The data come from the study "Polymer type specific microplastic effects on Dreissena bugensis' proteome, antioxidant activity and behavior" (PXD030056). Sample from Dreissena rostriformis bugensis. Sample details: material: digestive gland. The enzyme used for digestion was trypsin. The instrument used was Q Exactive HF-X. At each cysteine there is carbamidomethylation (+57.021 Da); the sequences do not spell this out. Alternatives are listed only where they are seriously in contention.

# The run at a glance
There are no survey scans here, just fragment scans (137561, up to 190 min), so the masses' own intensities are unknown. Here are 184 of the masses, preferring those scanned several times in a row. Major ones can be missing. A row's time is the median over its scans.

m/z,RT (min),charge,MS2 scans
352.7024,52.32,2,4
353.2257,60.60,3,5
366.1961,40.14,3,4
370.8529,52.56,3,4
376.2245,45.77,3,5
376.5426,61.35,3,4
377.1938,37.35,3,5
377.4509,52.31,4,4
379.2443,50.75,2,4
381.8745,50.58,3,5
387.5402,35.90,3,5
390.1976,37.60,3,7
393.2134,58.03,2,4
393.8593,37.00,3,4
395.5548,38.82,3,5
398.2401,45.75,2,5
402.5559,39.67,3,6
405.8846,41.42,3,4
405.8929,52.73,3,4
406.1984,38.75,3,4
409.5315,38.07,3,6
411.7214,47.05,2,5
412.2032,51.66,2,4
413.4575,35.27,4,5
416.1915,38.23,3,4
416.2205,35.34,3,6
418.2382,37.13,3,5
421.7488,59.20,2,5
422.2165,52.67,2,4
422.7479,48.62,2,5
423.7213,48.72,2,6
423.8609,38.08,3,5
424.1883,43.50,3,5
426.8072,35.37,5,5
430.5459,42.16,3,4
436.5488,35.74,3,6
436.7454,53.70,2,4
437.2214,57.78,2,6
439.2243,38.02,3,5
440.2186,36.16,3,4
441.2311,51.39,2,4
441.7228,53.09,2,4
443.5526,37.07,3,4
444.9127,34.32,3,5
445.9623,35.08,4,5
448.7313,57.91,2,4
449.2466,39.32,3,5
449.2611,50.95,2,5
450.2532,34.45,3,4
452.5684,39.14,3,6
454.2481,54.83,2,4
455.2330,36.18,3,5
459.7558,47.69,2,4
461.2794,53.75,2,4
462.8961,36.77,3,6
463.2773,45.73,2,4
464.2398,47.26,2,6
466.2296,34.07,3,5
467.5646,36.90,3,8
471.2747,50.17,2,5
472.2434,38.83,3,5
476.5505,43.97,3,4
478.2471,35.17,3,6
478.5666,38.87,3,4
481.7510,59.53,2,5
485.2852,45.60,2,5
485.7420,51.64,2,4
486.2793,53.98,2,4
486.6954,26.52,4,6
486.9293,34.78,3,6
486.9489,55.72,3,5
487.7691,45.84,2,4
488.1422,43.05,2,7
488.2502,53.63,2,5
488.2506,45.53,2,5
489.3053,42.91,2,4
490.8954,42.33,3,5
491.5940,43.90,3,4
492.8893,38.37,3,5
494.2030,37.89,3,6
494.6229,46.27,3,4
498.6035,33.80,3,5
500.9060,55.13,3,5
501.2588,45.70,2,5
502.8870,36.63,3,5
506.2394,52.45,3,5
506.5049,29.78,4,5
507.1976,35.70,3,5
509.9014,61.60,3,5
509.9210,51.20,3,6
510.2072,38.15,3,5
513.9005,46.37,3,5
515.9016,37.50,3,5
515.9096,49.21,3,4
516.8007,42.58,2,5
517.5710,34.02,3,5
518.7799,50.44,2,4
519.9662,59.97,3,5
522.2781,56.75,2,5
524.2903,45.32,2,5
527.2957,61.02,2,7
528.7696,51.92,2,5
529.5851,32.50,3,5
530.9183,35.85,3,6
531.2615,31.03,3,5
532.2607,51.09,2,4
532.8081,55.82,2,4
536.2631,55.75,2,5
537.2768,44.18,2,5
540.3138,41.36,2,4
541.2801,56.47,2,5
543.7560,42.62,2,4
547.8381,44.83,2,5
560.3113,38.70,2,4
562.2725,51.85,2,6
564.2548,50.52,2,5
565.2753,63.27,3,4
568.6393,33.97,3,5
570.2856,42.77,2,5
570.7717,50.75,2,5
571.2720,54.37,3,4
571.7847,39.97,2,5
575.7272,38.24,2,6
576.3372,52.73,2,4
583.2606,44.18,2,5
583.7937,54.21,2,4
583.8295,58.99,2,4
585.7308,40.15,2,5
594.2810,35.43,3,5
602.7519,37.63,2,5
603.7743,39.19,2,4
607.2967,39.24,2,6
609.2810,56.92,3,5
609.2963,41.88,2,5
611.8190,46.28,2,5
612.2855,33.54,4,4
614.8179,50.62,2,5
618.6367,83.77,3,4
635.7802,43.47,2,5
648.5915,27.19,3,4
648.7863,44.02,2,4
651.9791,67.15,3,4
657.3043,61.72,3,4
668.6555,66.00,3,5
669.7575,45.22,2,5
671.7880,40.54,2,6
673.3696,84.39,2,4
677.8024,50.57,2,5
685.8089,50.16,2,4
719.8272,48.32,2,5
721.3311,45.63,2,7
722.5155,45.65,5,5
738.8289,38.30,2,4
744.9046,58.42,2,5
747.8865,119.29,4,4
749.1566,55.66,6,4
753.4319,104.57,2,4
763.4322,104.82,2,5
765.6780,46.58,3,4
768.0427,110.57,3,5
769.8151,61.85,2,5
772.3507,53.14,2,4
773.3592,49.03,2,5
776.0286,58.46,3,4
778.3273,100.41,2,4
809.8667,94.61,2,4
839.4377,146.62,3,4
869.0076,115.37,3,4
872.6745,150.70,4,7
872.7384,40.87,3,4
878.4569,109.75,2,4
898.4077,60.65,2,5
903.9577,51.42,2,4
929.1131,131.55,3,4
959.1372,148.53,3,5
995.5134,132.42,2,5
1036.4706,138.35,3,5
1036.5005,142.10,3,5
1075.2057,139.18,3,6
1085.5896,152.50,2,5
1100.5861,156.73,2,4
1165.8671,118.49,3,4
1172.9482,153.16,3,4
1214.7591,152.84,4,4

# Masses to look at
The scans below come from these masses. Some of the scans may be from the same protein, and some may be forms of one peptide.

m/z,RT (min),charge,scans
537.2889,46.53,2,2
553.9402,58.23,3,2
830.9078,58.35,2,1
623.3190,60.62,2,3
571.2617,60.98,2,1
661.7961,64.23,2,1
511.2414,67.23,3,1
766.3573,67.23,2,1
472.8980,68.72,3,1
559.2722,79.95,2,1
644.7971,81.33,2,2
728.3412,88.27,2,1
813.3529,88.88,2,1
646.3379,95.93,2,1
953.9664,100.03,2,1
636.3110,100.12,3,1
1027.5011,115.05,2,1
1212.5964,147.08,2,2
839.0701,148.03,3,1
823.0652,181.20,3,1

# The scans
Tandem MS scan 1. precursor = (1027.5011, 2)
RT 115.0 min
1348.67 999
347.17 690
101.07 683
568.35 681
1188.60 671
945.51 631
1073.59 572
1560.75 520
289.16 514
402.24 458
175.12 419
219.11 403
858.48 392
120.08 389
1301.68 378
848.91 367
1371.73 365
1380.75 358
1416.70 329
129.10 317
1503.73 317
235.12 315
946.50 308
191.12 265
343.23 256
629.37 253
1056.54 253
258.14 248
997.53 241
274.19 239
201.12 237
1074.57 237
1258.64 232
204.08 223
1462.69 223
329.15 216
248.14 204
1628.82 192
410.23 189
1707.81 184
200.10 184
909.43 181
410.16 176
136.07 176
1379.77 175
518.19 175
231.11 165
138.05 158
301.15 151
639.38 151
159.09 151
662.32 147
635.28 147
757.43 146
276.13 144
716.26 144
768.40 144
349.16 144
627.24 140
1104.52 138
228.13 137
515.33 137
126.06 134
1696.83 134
Peptide candidates:
#1 FAQFGSDLDQSTQNLLNR (prob. 0.99)
Assignments: 347.17 (b3+); 101.07 (imm(Q)); 1188.60 (y10+); 945.51 (y8+); 1073.59 (y9+); 1560.75 (y14+); 289.16 (y2+); 402.24 (y3+); 175.12 (y1+); 219.11 (b2+); 858.48 (y7+); 120.08 (imm(F)); 1301.68 (y11+); 1416.70 (y12+); 1503.73 (y13+); 191.12 (a2+); 629.37 (y5+); 1056.54 (y9-NH3+); 248.14 (int. QF-CO); 1707.81 (y15+); 200.10 (int. AQ); 909.43 (y16-H2O++); 757.43 (y6+); 276.13 (int. QF); 228.13 (int. NL); 515.33 (y4+)

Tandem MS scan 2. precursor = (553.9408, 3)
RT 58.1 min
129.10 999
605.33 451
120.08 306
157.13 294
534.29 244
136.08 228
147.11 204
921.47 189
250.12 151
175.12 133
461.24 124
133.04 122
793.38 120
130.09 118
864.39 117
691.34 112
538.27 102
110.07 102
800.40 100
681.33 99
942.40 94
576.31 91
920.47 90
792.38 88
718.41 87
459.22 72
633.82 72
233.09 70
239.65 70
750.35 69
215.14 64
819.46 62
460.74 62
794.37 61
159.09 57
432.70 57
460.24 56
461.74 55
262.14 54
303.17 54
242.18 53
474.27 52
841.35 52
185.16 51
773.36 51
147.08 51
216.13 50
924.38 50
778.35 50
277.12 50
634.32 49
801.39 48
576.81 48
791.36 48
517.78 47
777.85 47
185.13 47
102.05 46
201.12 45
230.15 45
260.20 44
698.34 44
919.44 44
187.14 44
Peptide candidates:
#1 KFEEFCTLAGSKDK (prob. 0.99)
Assignments: 129.10 (y1-H2O+); 605.33 (y6+); 120.08 (imm(F)); 534.29 (y5+); 147.11 (y1+); 133.04 (imm(C(cam))); 130.09 (y1-NH3+); 681.33 (b5+); 942.40 (b7+); 718.41 (y7+); 819.46 (y8+); 460.24 (y4-NH3+); 262.14 (y2+); 303.17 (y6++); 841.35 (b6+); 102.05 (imm(E))

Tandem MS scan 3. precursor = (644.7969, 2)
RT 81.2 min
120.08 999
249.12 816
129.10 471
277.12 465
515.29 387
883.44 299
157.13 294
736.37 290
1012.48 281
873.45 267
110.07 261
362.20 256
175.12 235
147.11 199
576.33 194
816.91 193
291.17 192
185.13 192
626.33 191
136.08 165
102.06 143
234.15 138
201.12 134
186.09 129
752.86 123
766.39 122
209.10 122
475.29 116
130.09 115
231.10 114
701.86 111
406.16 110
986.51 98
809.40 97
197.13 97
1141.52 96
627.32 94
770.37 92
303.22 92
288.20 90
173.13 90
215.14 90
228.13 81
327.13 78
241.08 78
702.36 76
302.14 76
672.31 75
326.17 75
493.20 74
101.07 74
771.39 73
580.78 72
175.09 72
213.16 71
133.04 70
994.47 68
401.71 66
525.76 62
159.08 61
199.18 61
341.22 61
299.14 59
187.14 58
Peptide candidates:
#1 FEEFCTLAGSK (prob. 0.99)
Assignments: 120.08 (imm(F)); 249.12 (a2+); 129.10 (y1-H2O+); 277.12 (b2+); 883.44 (y8+); 157.13 (int. LA-CO); 736.37 (y7+); 1012.48 (y9+); 362.20 (y4+); 147.11 (y1+); 576.33 (y6+); 291.17 (y3+); 185.13 (int. LA); 102.06 (imm(E)); 234.15 (y2+); 475.29 (y5+); 130.09 (y1-NH3+); 406.16 (b3+); 197.13 (int. TL-H2O); 1141.52 (y10+); 215.14 (int. TL); 133.04 (imm(C(cam))); 994.47 (y9-H2O+); 187.14 (int. TL-CO)

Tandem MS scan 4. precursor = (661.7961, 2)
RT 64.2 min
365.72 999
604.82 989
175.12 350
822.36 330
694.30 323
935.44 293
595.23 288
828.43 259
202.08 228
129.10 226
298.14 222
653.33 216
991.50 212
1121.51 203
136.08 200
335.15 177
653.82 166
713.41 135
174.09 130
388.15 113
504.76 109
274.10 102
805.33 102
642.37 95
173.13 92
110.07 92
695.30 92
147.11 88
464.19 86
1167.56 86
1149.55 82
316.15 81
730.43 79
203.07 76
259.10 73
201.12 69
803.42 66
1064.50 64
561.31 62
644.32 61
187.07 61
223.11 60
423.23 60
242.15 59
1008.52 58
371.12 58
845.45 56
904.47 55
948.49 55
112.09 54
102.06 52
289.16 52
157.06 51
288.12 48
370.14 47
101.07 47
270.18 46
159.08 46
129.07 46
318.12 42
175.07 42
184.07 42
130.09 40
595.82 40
Peptide candidates:
#1 NSGELQVMECR (prob. 0.99)
Assignments: 175.12 (y1+); 822.36 (y6+); 694.30 (y5+); 935.44 (y7+); 595.23 (y4+); 202.08 (b2+); 1121.51 (y9+); 335.15 (y2+); 174.09 (a2+); 388.15 (b4+); 274.10 (int. SGE); 805.33 (y6-NH3+); 464.19 (y3+); 259.10 (b3+); 1064.50 (y8+); 371.12 (b4-NH3+); 112.09 (imm(R-NH3)); 102.06 (imm(E)); 370.14 (b4-H2O+); 101.07 (imm(Q)); 318.12 (y2-NH3+); 184.07 (b2-H2O+)

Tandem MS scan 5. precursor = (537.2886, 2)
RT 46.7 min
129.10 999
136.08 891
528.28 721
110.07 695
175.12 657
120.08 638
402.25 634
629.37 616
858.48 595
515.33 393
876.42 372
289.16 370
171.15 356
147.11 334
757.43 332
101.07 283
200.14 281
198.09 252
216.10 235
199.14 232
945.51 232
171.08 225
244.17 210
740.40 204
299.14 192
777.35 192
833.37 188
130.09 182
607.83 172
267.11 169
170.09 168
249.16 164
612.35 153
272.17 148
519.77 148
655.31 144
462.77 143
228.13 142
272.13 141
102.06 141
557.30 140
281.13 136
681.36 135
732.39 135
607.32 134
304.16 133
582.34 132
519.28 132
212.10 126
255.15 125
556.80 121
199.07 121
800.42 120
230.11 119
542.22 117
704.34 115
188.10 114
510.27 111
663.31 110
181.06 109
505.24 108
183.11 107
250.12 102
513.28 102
Relative to scan 1, this peptide measures about 980.42 Da lighter. The peaks in common include scan 1's y1+, y2+, y3+, y4+, y5+, y6+, y7+ and y8+.
Peptide candidates:
#1 QSTQNLLNR (prob. 0.99)
Assignments: 528.28 (p-H2O++); 175.12 (y1+); 402.25 (y3+); 629.37 (y5+); 858.48 (y7+); 515.33 (y4+); 289.16 (y2+); 757.43 (y6+); 101.07 (a1+); 200.14 (int. NL-CO); 198.09 (b2-H2O+); 216.10 (b2+); 945.51 (y8+); 740.40 (y6-NH3+); 299.14 (b3-H2O+); 612.35 (y5-NH3+); 655.31 (b6-NH3+); 228.13 (int. NL); 272.13 (y2-NH3+); 212.10 (int. TQ-H2O); 199.07 (b2-NH3+); 230.11 (int. TQ); 542.22 (b5-NH3+); 188.10 (a2+)

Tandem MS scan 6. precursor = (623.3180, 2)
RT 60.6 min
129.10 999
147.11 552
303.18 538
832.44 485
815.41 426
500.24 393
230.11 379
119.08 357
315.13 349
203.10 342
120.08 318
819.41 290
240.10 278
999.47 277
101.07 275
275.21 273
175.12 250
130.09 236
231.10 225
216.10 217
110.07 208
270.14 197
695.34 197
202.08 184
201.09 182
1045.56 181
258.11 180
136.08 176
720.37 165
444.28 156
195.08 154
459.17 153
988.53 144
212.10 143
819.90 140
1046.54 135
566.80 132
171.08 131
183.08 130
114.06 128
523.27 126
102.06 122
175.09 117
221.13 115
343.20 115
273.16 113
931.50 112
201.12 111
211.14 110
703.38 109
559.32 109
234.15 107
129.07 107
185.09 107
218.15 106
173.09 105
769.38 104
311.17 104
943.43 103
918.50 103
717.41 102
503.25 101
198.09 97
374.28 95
Peptide candidates:
#1 (ac)-ASGGVDDDLVKK (prob. 0.99)
Assignments: 129.10 (y1-H2O+); 147.11 (y1+); 832.44 (y7+); 815.41 (y7-NH3+); 230.11 (a3+); 315.13 (b4+); 240.10 (b3-H2O+); 275.21 (y2+); 130.09 (y1-NH3+); 202.08 (int. SGG); 201.09 (b2+); 1045.56 (y10+); 258.11 (b3+); 459.17 (int. DDDL); 988.53 (y9+); 566.80 (y11++); 183.08 (b2-H2O+); 114.06 (b1+); 523.27 (y10++); 931.50 (y8+); 173.09 (a2+); 717.41 (y6+); 374.28 (y3+)

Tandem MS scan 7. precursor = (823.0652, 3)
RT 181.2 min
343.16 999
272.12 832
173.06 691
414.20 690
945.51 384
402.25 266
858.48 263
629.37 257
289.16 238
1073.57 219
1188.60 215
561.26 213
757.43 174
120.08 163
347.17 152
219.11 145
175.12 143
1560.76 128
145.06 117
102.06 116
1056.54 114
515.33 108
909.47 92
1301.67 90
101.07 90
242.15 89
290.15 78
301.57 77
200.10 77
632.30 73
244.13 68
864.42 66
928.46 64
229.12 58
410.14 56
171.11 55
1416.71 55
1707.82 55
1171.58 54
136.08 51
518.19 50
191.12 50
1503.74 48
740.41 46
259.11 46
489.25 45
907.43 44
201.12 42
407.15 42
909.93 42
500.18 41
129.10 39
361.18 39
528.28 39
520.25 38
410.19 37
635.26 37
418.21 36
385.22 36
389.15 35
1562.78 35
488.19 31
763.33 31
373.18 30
Compared with scan 1, this peptide measures about 413.19 Da heavier. The peaks in common include scan 1's y8+, y9+, y10+, y11+, y12+, y13+, y14+ and y15+. Shifted by that mass: that scan's b2+ to 632.30 (b6+ here).
Peptide candidates:
#1 (carb)-EVAAFAQFGSDLDQSTQNLLNR (prob. 0.90)
Assignments: 343.16 (b3+); 272.12 (b2+); 173.06 (b1+); 414.20 (b4+); 945.51 (y8+); 402.25 (y3+); 858.48 (y7+); 629.37 (y5+); 289.16 (y2+); 1073.57 (y9+); 1188.60 (y10+); 561.26 (b5+); 757.43 (y6+); 120.08 (imm(F)); 347.17 (int. FAQ); 219.11 (int. AF); 175.12 (y1+); 1560.76 (y14+); 145.06 (a1+); 102.06 (imm(E)); 1056.54 (y9-NH3+); 515.33 (y4+); 1301.67 (y11+); 101.07 (imm(Q)); 242.15 (int. VAA); 290.15 (int. AAF); 200.10 (int. AQ); 632.30 (b6+); 244.13 (a2+); 229.12 (int. DL); 171.11 (int. VA); 1416.71 (y12+); 1707.82 (y15+); 191.12 (int. AF-CO); 1503.74 (y13+); 740.41 (y6-NH3+); 907.43 (b8+); 201.12 (int. DL-CO); 407.15 (int. FGSD); 909.93 (y16-NH3++); 361.18 (int. AAFA); 528.28 (y9-H2O++); 418.21 (int. AFAQ); 385.22 (y3-NH3+)

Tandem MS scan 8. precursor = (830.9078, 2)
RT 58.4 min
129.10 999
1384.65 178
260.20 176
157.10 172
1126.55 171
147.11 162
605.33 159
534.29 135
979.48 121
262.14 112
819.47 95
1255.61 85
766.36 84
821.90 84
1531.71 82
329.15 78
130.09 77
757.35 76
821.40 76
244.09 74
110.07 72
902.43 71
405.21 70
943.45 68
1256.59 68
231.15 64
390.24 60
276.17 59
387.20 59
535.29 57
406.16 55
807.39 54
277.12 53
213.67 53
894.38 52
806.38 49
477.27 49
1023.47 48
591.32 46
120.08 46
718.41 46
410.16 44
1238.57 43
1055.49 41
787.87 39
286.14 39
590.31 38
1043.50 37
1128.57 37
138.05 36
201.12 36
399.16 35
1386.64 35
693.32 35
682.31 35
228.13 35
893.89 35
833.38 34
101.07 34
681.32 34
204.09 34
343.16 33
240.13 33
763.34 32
Peptide candidates:
#1 KFEEFCTLAGSKDK selected as M+1 (prob. 0.99)
Assignments: 129.10 (y1-H2O+); 1384.65 (y12+); 1126.55 (y10+); 147.11 (y1+); 605.33 (y6+); 534.29 (y5+); 979.48 (y9+); 262.14 (y2+); 819.47 (y8+); 1255.61 (y11+); 766.36 (y13++); 821.90 (p-NH3++); 1531.71 (y13+); 130.09 (y1-NH3+); 757.35 (b13++); 821.40 (p-H2O++); 405.21 (b3+); 390.24 (y3+); 276.17 (b2+); 387.20 (b3-H2O+); 406.16 (int. FEE); 277.12 (int. FE); 477.27 (y4+); 120.08 (imm(F)); 718.41 (y7+); 1238.57 (y11-NH3+); 1055.49 (b8+); 681.32 (b5+)

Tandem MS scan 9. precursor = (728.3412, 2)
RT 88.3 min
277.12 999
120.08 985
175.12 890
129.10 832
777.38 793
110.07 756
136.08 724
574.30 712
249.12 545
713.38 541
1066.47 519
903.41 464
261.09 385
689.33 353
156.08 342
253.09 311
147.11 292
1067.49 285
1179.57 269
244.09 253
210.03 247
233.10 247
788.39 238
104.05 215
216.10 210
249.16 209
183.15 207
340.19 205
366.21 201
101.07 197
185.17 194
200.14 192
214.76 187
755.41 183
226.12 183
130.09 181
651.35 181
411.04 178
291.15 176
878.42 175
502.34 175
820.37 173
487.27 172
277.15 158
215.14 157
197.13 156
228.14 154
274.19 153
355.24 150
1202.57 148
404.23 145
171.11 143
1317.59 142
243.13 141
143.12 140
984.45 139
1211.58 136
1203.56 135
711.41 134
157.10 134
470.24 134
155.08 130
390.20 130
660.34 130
Peptide candidates:
#1 FEIYDVDSPSQR (prob. 0.99)
Assignments: 277.12 (b2+); 120.08 (imm(F)); 175.12 (y1+); 136.08 (imm(Y)); 574.30 (y5+); 249.12 (a2+); 1066.47 (b9+); 903.41 (y8+); 689.33 (y6+); 1179.57 (y10+); 788.39 (y7+); 101.07 (imm(Q)); 487.27 (y4+); 470.24 (y4-NH3+); 390.20 (b3+)

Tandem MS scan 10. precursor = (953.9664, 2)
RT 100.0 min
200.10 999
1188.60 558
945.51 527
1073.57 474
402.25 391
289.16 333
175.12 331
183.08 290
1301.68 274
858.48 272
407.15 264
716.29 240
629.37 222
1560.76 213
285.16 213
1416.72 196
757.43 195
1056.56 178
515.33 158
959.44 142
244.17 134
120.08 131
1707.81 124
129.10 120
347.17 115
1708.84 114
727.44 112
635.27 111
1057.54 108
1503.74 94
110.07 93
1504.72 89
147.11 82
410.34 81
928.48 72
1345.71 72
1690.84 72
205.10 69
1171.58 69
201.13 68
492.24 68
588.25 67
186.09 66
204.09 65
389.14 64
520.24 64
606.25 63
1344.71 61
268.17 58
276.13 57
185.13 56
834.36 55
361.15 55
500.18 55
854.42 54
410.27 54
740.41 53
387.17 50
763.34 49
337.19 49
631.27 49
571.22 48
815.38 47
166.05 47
Relative to scan 1, this peptide measures about 147.07 Da lighter. The peaks in common include scan 1's y8+, y9+, y10+, y11+, y12+, y13+, y14+ and y15+. Shifted by that mass: that scan's b3+ to 200.10 (b2+ here).
Peptide candidates:
#1 AQFGSDLDQSTQNLLNR (prob. 0.99)
Assignments: 200.10 (b2+); 1188.60 (y10+); 945.51 (y8+); 1073.57 (y9+); 402.25 (y3+); 289.16 (y2+); 175.12 (y1+); 183.08 (b2-NH3+); 1301.68 (y11+); 858.48 (y7+); 407.15 (int. FGSD); 629.37 (y5+); 1560.76 (y14+); 1416.72 (y12+); 757.43 (y6+); 515.33 (y4+); 120.08 (imm(F)); 1707.81 (y15+); 347.17 (b3+); 1503.74 (y13+); 928.48 (y8-NH3+); 205.10 (int. FG); 1171.58 (y10-NH3+); 588.25 (b6-H2O+); 606.25 (b6+); 276.13 (int. QF); 834.36 (b8+); 854.42 (y15++); 740.41 (y6-NH3+); 387.17 (b4-NH3+)

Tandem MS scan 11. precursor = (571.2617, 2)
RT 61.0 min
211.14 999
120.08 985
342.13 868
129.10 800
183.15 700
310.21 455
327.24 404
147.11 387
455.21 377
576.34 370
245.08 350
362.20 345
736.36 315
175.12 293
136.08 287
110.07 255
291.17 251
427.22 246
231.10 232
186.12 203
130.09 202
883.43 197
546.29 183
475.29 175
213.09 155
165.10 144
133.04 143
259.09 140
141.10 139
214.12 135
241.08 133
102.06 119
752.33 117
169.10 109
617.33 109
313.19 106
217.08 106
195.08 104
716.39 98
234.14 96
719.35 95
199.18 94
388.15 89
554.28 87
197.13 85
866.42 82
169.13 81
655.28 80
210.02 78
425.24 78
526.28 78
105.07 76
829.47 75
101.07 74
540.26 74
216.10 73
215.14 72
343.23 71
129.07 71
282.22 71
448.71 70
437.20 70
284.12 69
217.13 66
Against scan 3, the neutral mass is about 147.07 Da lighter. Recurring here: that scan's y1+, y2+, y3+, y4+, y5+, y6+, y7+ and y8+. Moved by the same mass: that scan's b3+ to 259.09 (b2+ here).
Peptide candidates:
#1 EEFCTLAGSK (prob. 0.99)
Assignments: 120.08 (imm(F)); 129.10 (y1-H2O+); 147.11 (y1+); 576.34 (y6+); 362.20 (y4+); 736.36 (y7+); 291.17 (y3+); 231.10 (a2+); 130.09 (y1-NH3+); 883.43 (y8+); 475.29 (y5+); 133.04 (imm(C(cam))); 259.09 (b2+); 241.08 (b2-H2O+); 102.06 (a1+); 234.14 (y2+); 719.35 (y7-NH3+); 388.15 (b3-H2O+); 866.42 (y8-NH3+); 216.10 (int. AGS)

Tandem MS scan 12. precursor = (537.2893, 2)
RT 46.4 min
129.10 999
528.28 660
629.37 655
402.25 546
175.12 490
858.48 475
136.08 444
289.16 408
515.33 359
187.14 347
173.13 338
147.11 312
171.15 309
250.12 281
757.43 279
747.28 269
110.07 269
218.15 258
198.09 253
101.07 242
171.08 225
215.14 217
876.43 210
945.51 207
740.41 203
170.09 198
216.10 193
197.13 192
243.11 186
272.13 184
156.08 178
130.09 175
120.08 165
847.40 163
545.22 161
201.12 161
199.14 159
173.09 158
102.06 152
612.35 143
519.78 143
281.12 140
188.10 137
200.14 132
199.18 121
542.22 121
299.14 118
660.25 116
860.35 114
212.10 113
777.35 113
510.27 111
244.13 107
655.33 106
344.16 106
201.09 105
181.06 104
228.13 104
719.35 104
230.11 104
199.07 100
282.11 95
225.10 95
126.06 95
Same precursor as scan 5 and at about the same time. Shared peaks include that scan's y1+, y2+, y3+, y4+, y5+, y6+, y7+ and y8+.
Peptide candidates:
#1 QSTQNLLNR (prob. 0.99)
Assignments: 528.28 (p-H2O++); 629.37 (y5+); 402.25 (y3+); 175.12 (y1+); 858.48 (y7+); 289.16 (y2+); 515.33 (y4+); 757.43 (y6+); 198.09 (b2-H2O+); 101.07 (a1+); 945.51 (y8+); 740.41 (y6-NH3+); 216.10 (b2+); 272.13 (y2-NH3+); 612.35 (y5-NH3+); 188.10 (a2+); 542.22 (b5-NH3+); 299.14 (b3-H2O+); 344.16 (int. TQN); 199.07 (b2-NH3+)

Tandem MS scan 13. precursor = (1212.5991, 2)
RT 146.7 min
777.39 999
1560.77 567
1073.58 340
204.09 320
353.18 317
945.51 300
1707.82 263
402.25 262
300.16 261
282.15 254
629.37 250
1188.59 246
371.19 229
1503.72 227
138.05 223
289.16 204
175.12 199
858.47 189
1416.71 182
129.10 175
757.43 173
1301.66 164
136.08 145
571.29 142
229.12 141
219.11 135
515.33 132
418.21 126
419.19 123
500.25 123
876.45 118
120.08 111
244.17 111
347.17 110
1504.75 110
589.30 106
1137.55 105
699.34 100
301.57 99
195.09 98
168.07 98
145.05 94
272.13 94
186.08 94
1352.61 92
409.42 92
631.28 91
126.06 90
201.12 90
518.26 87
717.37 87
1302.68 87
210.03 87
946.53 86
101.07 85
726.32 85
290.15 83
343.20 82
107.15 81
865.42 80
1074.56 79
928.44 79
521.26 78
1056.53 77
Relative to scan 7, this peptide measures about 42.99 Da lighter. The peaks in common include scan 7's y8+, y9+, y10+, y11+, y12+, y13+, y14+ and y15+. Moved by the same mass: that scan's b5+ to 518.26, b6+ to 589.30.
Peptide candidates:
#1 EVAAFAQFGSDLDQSTQNLLNR (prob. 0.99)
Assignments: 1560.77 (y14+); 1073.58 (y9+); 353.18 (b4-H2O+); 945.51 (y8+); 1707.82 (y15+); 402.25 (y3+); 300.16 (b3+); 282.15 (b3-H2O+); 629.37 (y5+); 1188.59 (y10+); 371.19 (b4+); 1503.72 (y13+); 289.16 (y2+); 175.12 (y1+); 858.47 (y7+); 1416.71 (y12+); 757.43 (y6+); 1301.66 (y11+); 571.29 (b6-H2O+); 229.12 (b2+); 219.11 (int. AF); 515.33 (y4+); 418.21 (int. AFAQ); 500.25 (b5-H2O+); 120.08 (imm(F)); 347.17 (int. FAQ); 589.30 (b6+); 699.34 (b7-H2O+); 201.12 (a2+); 518.26 (b5+); 717.37 (b7+); 101.07 (imm(Q)); 290.15 (int. AAF); 343.20 (a4+); 1056.53 (y9-NH3+)

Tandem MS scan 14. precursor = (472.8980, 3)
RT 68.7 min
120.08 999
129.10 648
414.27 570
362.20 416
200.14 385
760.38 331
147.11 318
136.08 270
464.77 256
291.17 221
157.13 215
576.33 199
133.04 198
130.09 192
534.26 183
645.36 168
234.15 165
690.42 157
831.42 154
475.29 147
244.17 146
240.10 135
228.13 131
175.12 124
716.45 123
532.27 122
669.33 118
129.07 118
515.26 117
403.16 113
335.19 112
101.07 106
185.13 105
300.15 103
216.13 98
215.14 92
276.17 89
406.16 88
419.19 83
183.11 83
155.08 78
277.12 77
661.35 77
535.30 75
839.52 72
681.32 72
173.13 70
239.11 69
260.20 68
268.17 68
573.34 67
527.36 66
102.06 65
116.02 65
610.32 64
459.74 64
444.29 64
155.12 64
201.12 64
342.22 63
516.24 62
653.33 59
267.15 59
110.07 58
Against scan 3, the neutral mass is about 128.09 Da heavier. Recurring here: that scan's y1+, y2+, y3+, y4+, y5+ and y6+. Shifted by that mass: scan 3's b3+ to 534.26 (b4+ here).
Peptide candidates:
#1 KFEEFCTLAGSK (prob. 0.99)
Assignments: 120.08 (imm(F)); 129.10 (y1-H2O+); 362.20 (y4+); 147.11 (y1+); 291.17 (y3+); 576.33 (y6+); 133.04 (imm(C(cam))); 130.09 (y1-NH3+); 534.26 (b4+); 234.15 (y2+); 475.29 (y5+); 216.13 (y2-H2O+); 276.17 (b2+); 406.16 (int. FEE); 681.32 (b5+); 102.06 (imm(E)); 516.24 (b4-H2O+); 653.33 (a5+)

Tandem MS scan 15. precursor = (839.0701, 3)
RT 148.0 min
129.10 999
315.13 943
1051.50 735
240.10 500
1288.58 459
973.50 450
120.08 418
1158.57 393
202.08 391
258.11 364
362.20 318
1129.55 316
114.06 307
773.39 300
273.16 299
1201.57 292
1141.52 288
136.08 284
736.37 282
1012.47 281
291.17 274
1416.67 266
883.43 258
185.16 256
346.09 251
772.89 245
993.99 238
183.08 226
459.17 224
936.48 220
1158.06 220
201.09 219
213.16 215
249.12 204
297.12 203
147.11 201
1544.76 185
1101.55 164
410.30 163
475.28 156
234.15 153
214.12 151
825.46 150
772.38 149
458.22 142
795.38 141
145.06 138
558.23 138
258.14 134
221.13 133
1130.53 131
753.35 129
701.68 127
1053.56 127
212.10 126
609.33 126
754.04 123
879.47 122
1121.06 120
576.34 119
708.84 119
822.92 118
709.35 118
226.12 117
Relative to scan 6, the neutral mass is about 1269.57 Da heavier. The peaks in common include scan 6's b1+, b2+, b3+, b4+ and y1+. Moved by the same mass, divided by the ion's charge: scan 6's y2+ to 1544.76 (y13+ here), y10++ to 1158.06 (y21++ here), y11++ to 1201.57 (y22++ here).
Peptide candidates:
#1 (ac)-ASGGVDDDLVKKFEEFCTLAGSK (prob. 0.99)
Assignments: 129.10 (y1-H2O+); 315.13 (b4+); 1051.50 (y18++); 240.10 (b3-H2O+); 1288.58 (y11+); 120.08 (imm(F)); 202.08 (int. SGG); 258.11 (b3+); 362.20 (y4+); 1129.55 (y20++); 114.06 (b1+); 773.39 (y13++ iso1); 273.16 (y3-H2O+); 1201.57 (y22++); 1141.52 (y10+); 736.37 (y7+); 1012.47 (y9+); 291.17 (y3+); 1416.67 (y12+); 883.43 (y8+); 185.16 (int. LV-CO); 346.09 (int. DDD); 772.89 (y13++); 993.99 (y17++); 183.08 (b2-H2O+); 459.17 (int. DDDL); 936.48 (y16++); 1158.06 (y21++); 201.09 (b2+); 213.16 (int. LV); 297.12 (b4-H2O+); 147.11 (y1+); 1544.76 (y13+); 475.28 (y5+); 234.15 (y2+); 214.12 (int. GGV); 772.38 (y21+++); 145.06 (int. SG); 1121.06 (y20-NH3++); 576.34 (y6+); 708.84 (y12++)

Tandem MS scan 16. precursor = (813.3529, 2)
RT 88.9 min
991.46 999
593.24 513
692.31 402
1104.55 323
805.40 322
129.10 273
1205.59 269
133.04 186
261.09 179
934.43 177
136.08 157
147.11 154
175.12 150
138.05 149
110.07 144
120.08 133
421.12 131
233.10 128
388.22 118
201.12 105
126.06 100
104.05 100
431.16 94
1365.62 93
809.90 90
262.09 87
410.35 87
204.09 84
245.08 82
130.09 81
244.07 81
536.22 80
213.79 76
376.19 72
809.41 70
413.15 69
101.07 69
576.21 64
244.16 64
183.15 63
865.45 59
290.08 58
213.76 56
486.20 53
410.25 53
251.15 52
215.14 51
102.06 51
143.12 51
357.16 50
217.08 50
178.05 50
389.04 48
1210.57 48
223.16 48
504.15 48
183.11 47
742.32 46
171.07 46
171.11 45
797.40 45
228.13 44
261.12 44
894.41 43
Peptide candidates:
#1 MECTLGEIVGCGSGR (prob. 0.99)
Assignments: 991.46 (y10+); 593.24 (y6+); 692.31 (y7+); 1104.55 (y11+); 805.40 (y8+); 1205.59 (y12+); 133.04 (imm(C(cam))); 261.09 (b2+); 934.43 (y9+); 175.12 (y1+); 421.12 (b3+); 233.10 (a2+); 104.05 (imm(M)); 1365.62 (y13+); 262.09 (int. CT); 244.07 (int. CT-H2O); 536.22 (y5+); 376.19 (y4+); 576.21 (y6-NH3+); 290.08 (int. EC); 215.14 (int. TL); 102.06 (imm(E)); 143.12 (int. LG-CO); 171.11 (int. LG)

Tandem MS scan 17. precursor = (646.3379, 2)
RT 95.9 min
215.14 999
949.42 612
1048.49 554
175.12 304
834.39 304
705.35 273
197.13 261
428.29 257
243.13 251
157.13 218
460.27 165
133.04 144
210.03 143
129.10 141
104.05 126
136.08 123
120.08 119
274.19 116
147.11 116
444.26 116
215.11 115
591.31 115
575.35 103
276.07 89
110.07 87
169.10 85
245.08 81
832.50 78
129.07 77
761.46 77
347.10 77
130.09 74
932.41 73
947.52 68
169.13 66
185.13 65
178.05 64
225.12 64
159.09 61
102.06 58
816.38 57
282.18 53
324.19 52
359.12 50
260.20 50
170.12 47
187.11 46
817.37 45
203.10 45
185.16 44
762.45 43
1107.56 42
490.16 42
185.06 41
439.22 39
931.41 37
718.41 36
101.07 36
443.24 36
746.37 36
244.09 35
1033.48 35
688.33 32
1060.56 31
Peptide candidates:
#1 AICDASVFPAIK (prob. 0.99)
Assignments: 428.29 (y4+); 157.13 (a2+); 133.04 (imm(C(cam))); 129.10 (y1-H2O+); 120.08 (imm(F)); 147.11 (y1+); 575.35 (y5+); 832.50 (y8+); 761.46 (y7+); 130.09 (y1-NH3+); 947.52 (y9+); 185.13 (b2+); 260.20 (y2+); 1107.56 (y10+)

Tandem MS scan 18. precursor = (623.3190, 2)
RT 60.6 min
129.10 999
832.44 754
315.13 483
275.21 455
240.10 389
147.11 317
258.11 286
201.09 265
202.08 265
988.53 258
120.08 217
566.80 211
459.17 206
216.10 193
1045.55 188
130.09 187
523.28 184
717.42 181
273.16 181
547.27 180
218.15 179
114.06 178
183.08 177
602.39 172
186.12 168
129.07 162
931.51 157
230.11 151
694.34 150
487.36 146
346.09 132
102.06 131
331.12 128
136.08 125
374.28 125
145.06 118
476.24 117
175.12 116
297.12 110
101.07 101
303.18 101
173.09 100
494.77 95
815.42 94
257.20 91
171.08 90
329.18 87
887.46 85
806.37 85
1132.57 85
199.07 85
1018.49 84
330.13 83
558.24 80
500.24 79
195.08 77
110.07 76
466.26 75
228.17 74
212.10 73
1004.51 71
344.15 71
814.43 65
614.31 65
The same precursor as scan 6 and at about the same time. Shared peaks include that scan's y3+, y6+, y7+, y8+, y9+, y10+, y10++ and y11++.
Peptide candidates:
#1 (ac)-ASGGVDDDLVKK (prob. 0.99)
Assignments: 129.10 (y1-H2O+); 832.44 (y7+); 315.13 (b4+); 275.21 (y2+); 240.10 (b3-H2O+); 147.11 (y1+); 258.11 (b3+); 201.09 (b2+); 202.08 (int. SGG); 988.53 (y9+); 566.80 (y11++); 459.17 (int. DDDL); 1045.55 (y10+); 130.09 (y1-NH3+); 523.28 (y10++); 717.42 (y6+); 114.06 (b1+); 183.08 (b2-H2O+); 602.39 (y5+); 931.51 (y8+); 230.11 (a3+); 487.36 (y4+); 346.09 (int. DDD); 374.28 (y3+); 145.06 (int. SG); 297.12 (b4-H2O+); 173.09 (a2+); 494.77 (y9++); 815.42 (y7-NH3+); 257.20 (y2-H2O+); 466.26 (y8++); 228.17 (int. VK); 344.15 (int. DDL); 814.43 (y7-H2O+); 614.31 (p-H2O++)

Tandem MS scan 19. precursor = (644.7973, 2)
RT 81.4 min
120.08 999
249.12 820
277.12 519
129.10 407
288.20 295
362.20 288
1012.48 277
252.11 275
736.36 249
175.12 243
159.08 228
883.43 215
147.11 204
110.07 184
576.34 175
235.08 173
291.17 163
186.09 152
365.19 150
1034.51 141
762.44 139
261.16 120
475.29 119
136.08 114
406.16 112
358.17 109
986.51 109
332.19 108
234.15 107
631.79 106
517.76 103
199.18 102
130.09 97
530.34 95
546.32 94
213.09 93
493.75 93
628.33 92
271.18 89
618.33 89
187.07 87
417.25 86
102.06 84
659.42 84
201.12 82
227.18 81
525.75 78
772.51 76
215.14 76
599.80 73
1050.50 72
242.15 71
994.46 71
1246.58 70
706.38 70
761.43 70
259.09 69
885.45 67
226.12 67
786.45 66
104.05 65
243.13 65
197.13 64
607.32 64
Same precursor as scan 3 and at about the same time. Shared peaks include scan 3's y2+, y3+, y4+, y5+, y6+, y7+, y8+ and y9+.
Peptide candidates:
#1 FEEFCTLAGSK (prob. 0.99)
Assignments: 120.08 (imm(F)); 249.12 (a2+); 277.12 (b2+); 129.10 (y1-H2O+); 362.20 (y4+); 1012.48 (y9+); 736.36 (y7+); 883.43 (y8+); 147.11 (y1+); 576.34 (y6+); 291.17 (y3+); 475.29 (y5+); 406.16 (b3+); 234.15 (y2+); 130.09 (y1-NH3+); 102.06 (imm(E)); 215.14 (int. TL); 242.15 (int. LAG); 994.46 (y9-H2O+); 259.09 (int. EE); 197.13 (int. TL-H2O)

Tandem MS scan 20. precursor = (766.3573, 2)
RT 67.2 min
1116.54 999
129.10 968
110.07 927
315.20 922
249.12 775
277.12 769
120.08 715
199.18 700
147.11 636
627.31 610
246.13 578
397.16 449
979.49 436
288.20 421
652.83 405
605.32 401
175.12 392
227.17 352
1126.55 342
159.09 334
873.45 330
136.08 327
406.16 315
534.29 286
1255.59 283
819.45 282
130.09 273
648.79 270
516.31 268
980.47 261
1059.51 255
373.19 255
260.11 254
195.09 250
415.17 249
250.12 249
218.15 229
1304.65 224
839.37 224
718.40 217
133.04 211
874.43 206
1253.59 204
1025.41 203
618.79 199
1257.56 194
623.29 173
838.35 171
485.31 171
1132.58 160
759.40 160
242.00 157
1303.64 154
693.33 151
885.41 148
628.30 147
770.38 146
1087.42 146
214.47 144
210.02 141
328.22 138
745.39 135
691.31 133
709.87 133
Relative to scan 2, this peptide measures about 128.10 Da lighter. The peaks in common include that scan's y1+, y5+, y6+, y7+ and y8+.
Peptide candidates:
#1 FEEFCTLAGSKDK (prob. 0.99)
Assignments: 129.10 (y1-H2O+); 249.12 (a2+); 277.12 (b2+); 120.08 (imm(F)); 147.11 (y1+); 979.49 (y9+); 605.32 (y6+); 1126.55 (y10+); 406.16 (b3+); 534.29 (y5+); 1255.59 (y11+); 819.45 (y8+); 130.09 (y1-NH3+); 718.40 (y7+); 133.04 (imm(C(cam))); 628.30 (y11++)
Another precursor seems to contribute: IITAEKEMEGLPAK, 2+, precursor 765.42. Ions: 218.15 (y2+); 227.17 (b2+); 315.20 (y3+); 328.22 (b3+); 485.31 (y5+); 745.39 (y7+); 874.43 (y8+); 1303.64 (y12+)

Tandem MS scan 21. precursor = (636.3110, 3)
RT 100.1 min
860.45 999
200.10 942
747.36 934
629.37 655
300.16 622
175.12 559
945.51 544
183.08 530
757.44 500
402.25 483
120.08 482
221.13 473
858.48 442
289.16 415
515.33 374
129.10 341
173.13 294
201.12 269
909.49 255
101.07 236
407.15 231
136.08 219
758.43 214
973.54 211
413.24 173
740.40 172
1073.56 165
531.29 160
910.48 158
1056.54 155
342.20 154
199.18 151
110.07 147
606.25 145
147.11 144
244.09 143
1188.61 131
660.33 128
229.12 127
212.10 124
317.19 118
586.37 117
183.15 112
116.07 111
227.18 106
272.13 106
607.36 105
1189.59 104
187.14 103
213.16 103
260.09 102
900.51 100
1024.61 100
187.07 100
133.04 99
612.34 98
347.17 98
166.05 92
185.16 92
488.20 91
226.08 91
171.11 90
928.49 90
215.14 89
Same neutral mass as scan 10, at another charge and at about the same time. Shared peaks include that scan's y3+, y4+, y5+, y6+, y7+, y8+, y9+ and y10+.
Peptide candidates:
#1 AQFGSDLDQSTQNLLNR (prob. 0.99)
Assignments: 200.10 (b2+); 629.37 (y5+); 175.12 (y1+); 945.51 (y8+); 183.08 (b2-NH3+); 757.44 (y6+); 402.25 (y3+); 120.08 (imm(F)); 858.48 (y7+); 289.16 (y2+); 515.33 (y4+); 201.12 (int. DL-CO); 101.07 (imm(Q)); 407.15 (int. FGSD); 740.40 (y6-NH3+); 1073.56 (y9+); 1056.54 (y9-NH3+); 199.18 (int. LL-CO); 606.25 (b6+); 244.09 (int. DQ); 1188.61 (y10+); 229.12 (int. DL); 227.18 (int. LL); 272.13 (y2-NH3+); 260.09 (int. GSD); 612.34 (y5-NH3+); 347.17 (b3+); 928.49 (y8-NH3+)

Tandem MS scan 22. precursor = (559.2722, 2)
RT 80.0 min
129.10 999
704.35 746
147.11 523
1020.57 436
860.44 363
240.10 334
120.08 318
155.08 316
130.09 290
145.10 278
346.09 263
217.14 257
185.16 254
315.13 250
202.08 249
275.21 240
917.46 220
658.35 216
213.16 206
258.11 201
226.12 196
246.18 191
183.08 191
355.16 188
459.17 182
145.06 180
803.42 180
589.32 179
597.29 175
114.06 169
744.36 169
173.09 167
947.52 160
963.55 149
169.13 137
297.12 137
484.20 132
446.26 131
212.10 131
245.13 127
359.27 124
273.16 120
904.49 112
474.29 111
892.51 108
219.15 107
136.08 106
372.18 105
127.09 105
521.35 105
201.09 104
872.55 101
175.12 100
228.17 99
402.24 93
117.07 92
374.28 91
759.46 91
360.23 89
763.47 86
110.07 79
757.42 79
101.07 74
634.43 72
Compared with scan 6, this peptide measures about 128.09 Da lighter. The peaks in common include scan 6's b1+, b2+, b3+, b4+ and y1+. Shifted by that mass: scan 6's y3+ to 246.18 (y2+ here), y6+ to 589.32 (y5+ here), y7+ to 704.35 (y6+ here), y9+ to 860.44 (y8+ here), y10+ to 917.46 (y9+ here).
Peptide candidates:
#1 (ac)-ASGGVDDDLVK (prob. 0.99)
Assignments: 129.10 (y1-H2O+); 704.35 (y6+); 147.11 (y1+); 860.44 (y8+); 240.10 (b3-H2O+); 130.09 (y1-NH3+); 346.09 (int. DDD); 315.13 (b4+); 202.08 (int. SGG); 917.46 (y9+); 258.11 (b3+); 246.18 (y2+); 183.08 (b2-H2O+); 459.17 (int. DDDL); 589.32 (y5+); 114.06 (b1+); 173.09 (a2+); 297.12 (b4-H2O+); 359.27 (y3+); 474.29 (y4+); 201.09 (b2+); 228.17 (y2-H2O+)
Another precursor seems to contribute: VIFVVGGPGSGK, 2+, precursor 558.82. Ions: 213.16 (b2+); 360.23 (b3+); 658.35 (y8+); 757.42 (y9+); 904.49 (y10+)

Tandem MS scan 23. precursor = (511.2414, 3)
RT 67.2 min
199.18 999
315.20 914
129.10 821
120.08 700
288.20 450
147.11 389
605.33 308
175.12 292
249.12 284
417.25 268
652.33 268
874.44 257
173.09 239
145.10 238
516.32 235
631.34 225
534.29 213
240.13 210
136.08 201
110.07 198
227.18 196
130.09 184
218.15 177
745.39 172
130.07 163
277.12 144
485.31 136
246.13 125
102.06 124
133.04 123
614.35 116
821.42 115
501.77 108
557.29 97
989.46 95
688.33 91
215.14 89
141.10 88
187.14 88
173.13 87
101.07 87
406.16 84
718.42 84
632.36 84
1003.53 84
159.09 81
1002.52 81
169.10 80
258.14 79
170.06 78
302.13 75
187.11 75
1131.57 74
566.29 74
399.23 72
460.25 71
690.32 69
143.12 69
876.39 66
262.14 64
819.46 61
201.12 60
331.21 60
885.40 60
Same neutral mass as scan 20, in a different charge state and at about the same time. Shared peaks include scan 20's b2+, b3+, y1+, y5+, y6+, y7+ and y8+.
Peptide candidates:
#1 FEEFCTLAGSKDK (prob. 0.99)
Assignments: 129.10 (y1-H2O+); 120.08 (imm(F)); 147.11 (y1+); 605.33 (y6+); 249.12 (a2+); 534.29 (y5+); 130.09 (y1-NH3+); 277.12 (b2+); 102.06 (imm(E)); 133.04 (imm(C(cam))); 406.16 (b3+); 718.42 (y7+); 187.11 (y3-NH3++); 262.14 (y2+); 819.46 (y8+)
Another precursor seems to contribute: IITAEKEMEGLPAK, 3+, precursor 510.61. Ions: 218.15 (y2+); 227.18 (b2+); 315.20 (y3+); 485.31 (y5+); 614.35 (y6+); 745.39 (y7+); 874.44 (y8+); 1002.52 (y9+); 1131.57 (y10+)

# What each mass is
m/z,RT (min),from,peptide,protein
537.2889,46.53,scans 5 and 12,QSTQNLLNR,ATP synthase alpha subunit C-terminal domain-containing protein (A0A9D4QQG4)
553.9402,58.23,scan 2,KFEEFCTLAGSKDK,Tubulin polymerization-promoting protein family member 3 (A0A9D4M7A8)
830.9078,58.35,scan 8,KFEEFCTLAGSKDK selected as M+1,Tubulin polymerization-promoting protein family member 3 (A0A9D4M7A8)
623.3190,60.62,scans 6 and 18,(ac)-ASGGVDDDLVKK,Tubulin polymerization-promoting protein family member 3 (A0A9D4M7A8)
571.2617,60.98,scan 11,EEFCTLAGSK,Tubulin polymerization-promoting protein family member 3 (A0A9D4M7A8)
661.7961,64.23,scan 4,NSGELQVMECR,C2 domain-containing protein (A0A9D4MSB7)
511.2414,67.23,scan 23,FEEFCTLAGSKDK,Tubulin polymerization-promoting protein family member 3 (A0A9D4M7A8)
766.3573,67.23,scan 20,FEEFCTLAGSKDK,Tubulin polymerization-promoting protein family member 3 (A0A9D4M7A8)
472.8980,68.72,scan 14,KFEEFCTLAGSK,Tubulin polymerization-promoting protein family member 3 (A0A9D4M7A8)
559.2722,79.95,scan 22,(ac)-ASGGVDDDLVK,Tubulin polymerization-promoting protein family member 3 (A0A9D4M7A8)
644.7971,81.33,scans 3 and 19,FEEFCTLAGSK,Tubulin polymerization-promoting protein family member 3 (A0A9D4M7A8)
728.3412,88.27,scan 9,FEIYDVDSPSQR,C2 domain-containing protein (A0A9D4MSB7)
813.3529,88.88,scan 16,MECTLGEIVGCGSGR,C2 domain-containing protein (A0A9D4MSB7)
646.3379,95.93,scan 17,AICDASVFPAIK,a variant or close relative of Tubulin polymerization-promoting protein family member 3 (A0A9D4M7A8)
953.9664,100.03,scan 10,AQFGSDLDQSTQNLLNR,ATP synthase alpha subunit C-terminal domain-containing protein (A0A9D4QQG4)
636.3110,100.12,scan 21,AQFGSDLDQSTQNLLNR,ATP synthase alpha subunit C-terminal domain-containing protein (A0A9D4QQG4)
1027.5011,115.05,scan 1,FAQFGSDLDQSTQNLLNR,ATP synthase alpha subunit C-terminal domain-containing protein (A0A9D4QQG4)
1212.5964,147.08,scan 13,EVAAFAQFGSDLDQSTQNLLNR,ATP synthase alpha subunit C-terminal domain-containing protein (A0A9D4QQG4)
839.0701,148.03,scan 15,(ac)-ASGGVDDDLVKKFEEFCTLAGSK,Tubulin polymerization-promoting protein family member 3 (A0A9D4M7A8)
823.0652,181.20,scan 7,(carb)-EVAAFAQFGSDLDQSTQNLLNR,ATP synthase alpha subunit C-terminal domain-containing protein (A0A9D4QQG4)

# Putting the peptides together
- Scans 1, 5, 7, 10, 12, 13 and 21: 4 peptides of ATP synthase alpha subunit C-terminal domain-containing protein (DPMN_112919, A0A9D4QQG4, Dreissena polymorpha). These scans cover residues 10-31 of its 58 residues.
- Scans 2, 3, 6, 8, 11, 14, 15, 17, 18, 19, 20, 22 and 23: 9 peptides of Tubulin polymerization-promoting protein family member 3 (DPMN_035442, A0A9D4M7A8, Dreissena polymorpha) or of its close relatives.
- Scans 4, 9 and 16: 3 peptides of C2 domain-containing protein (DPMN_004836, A0A9D4MSB7, Dreissena polymorpha). These scans cover residues 62-73, 83-97 and 246-256 of its 492 residues.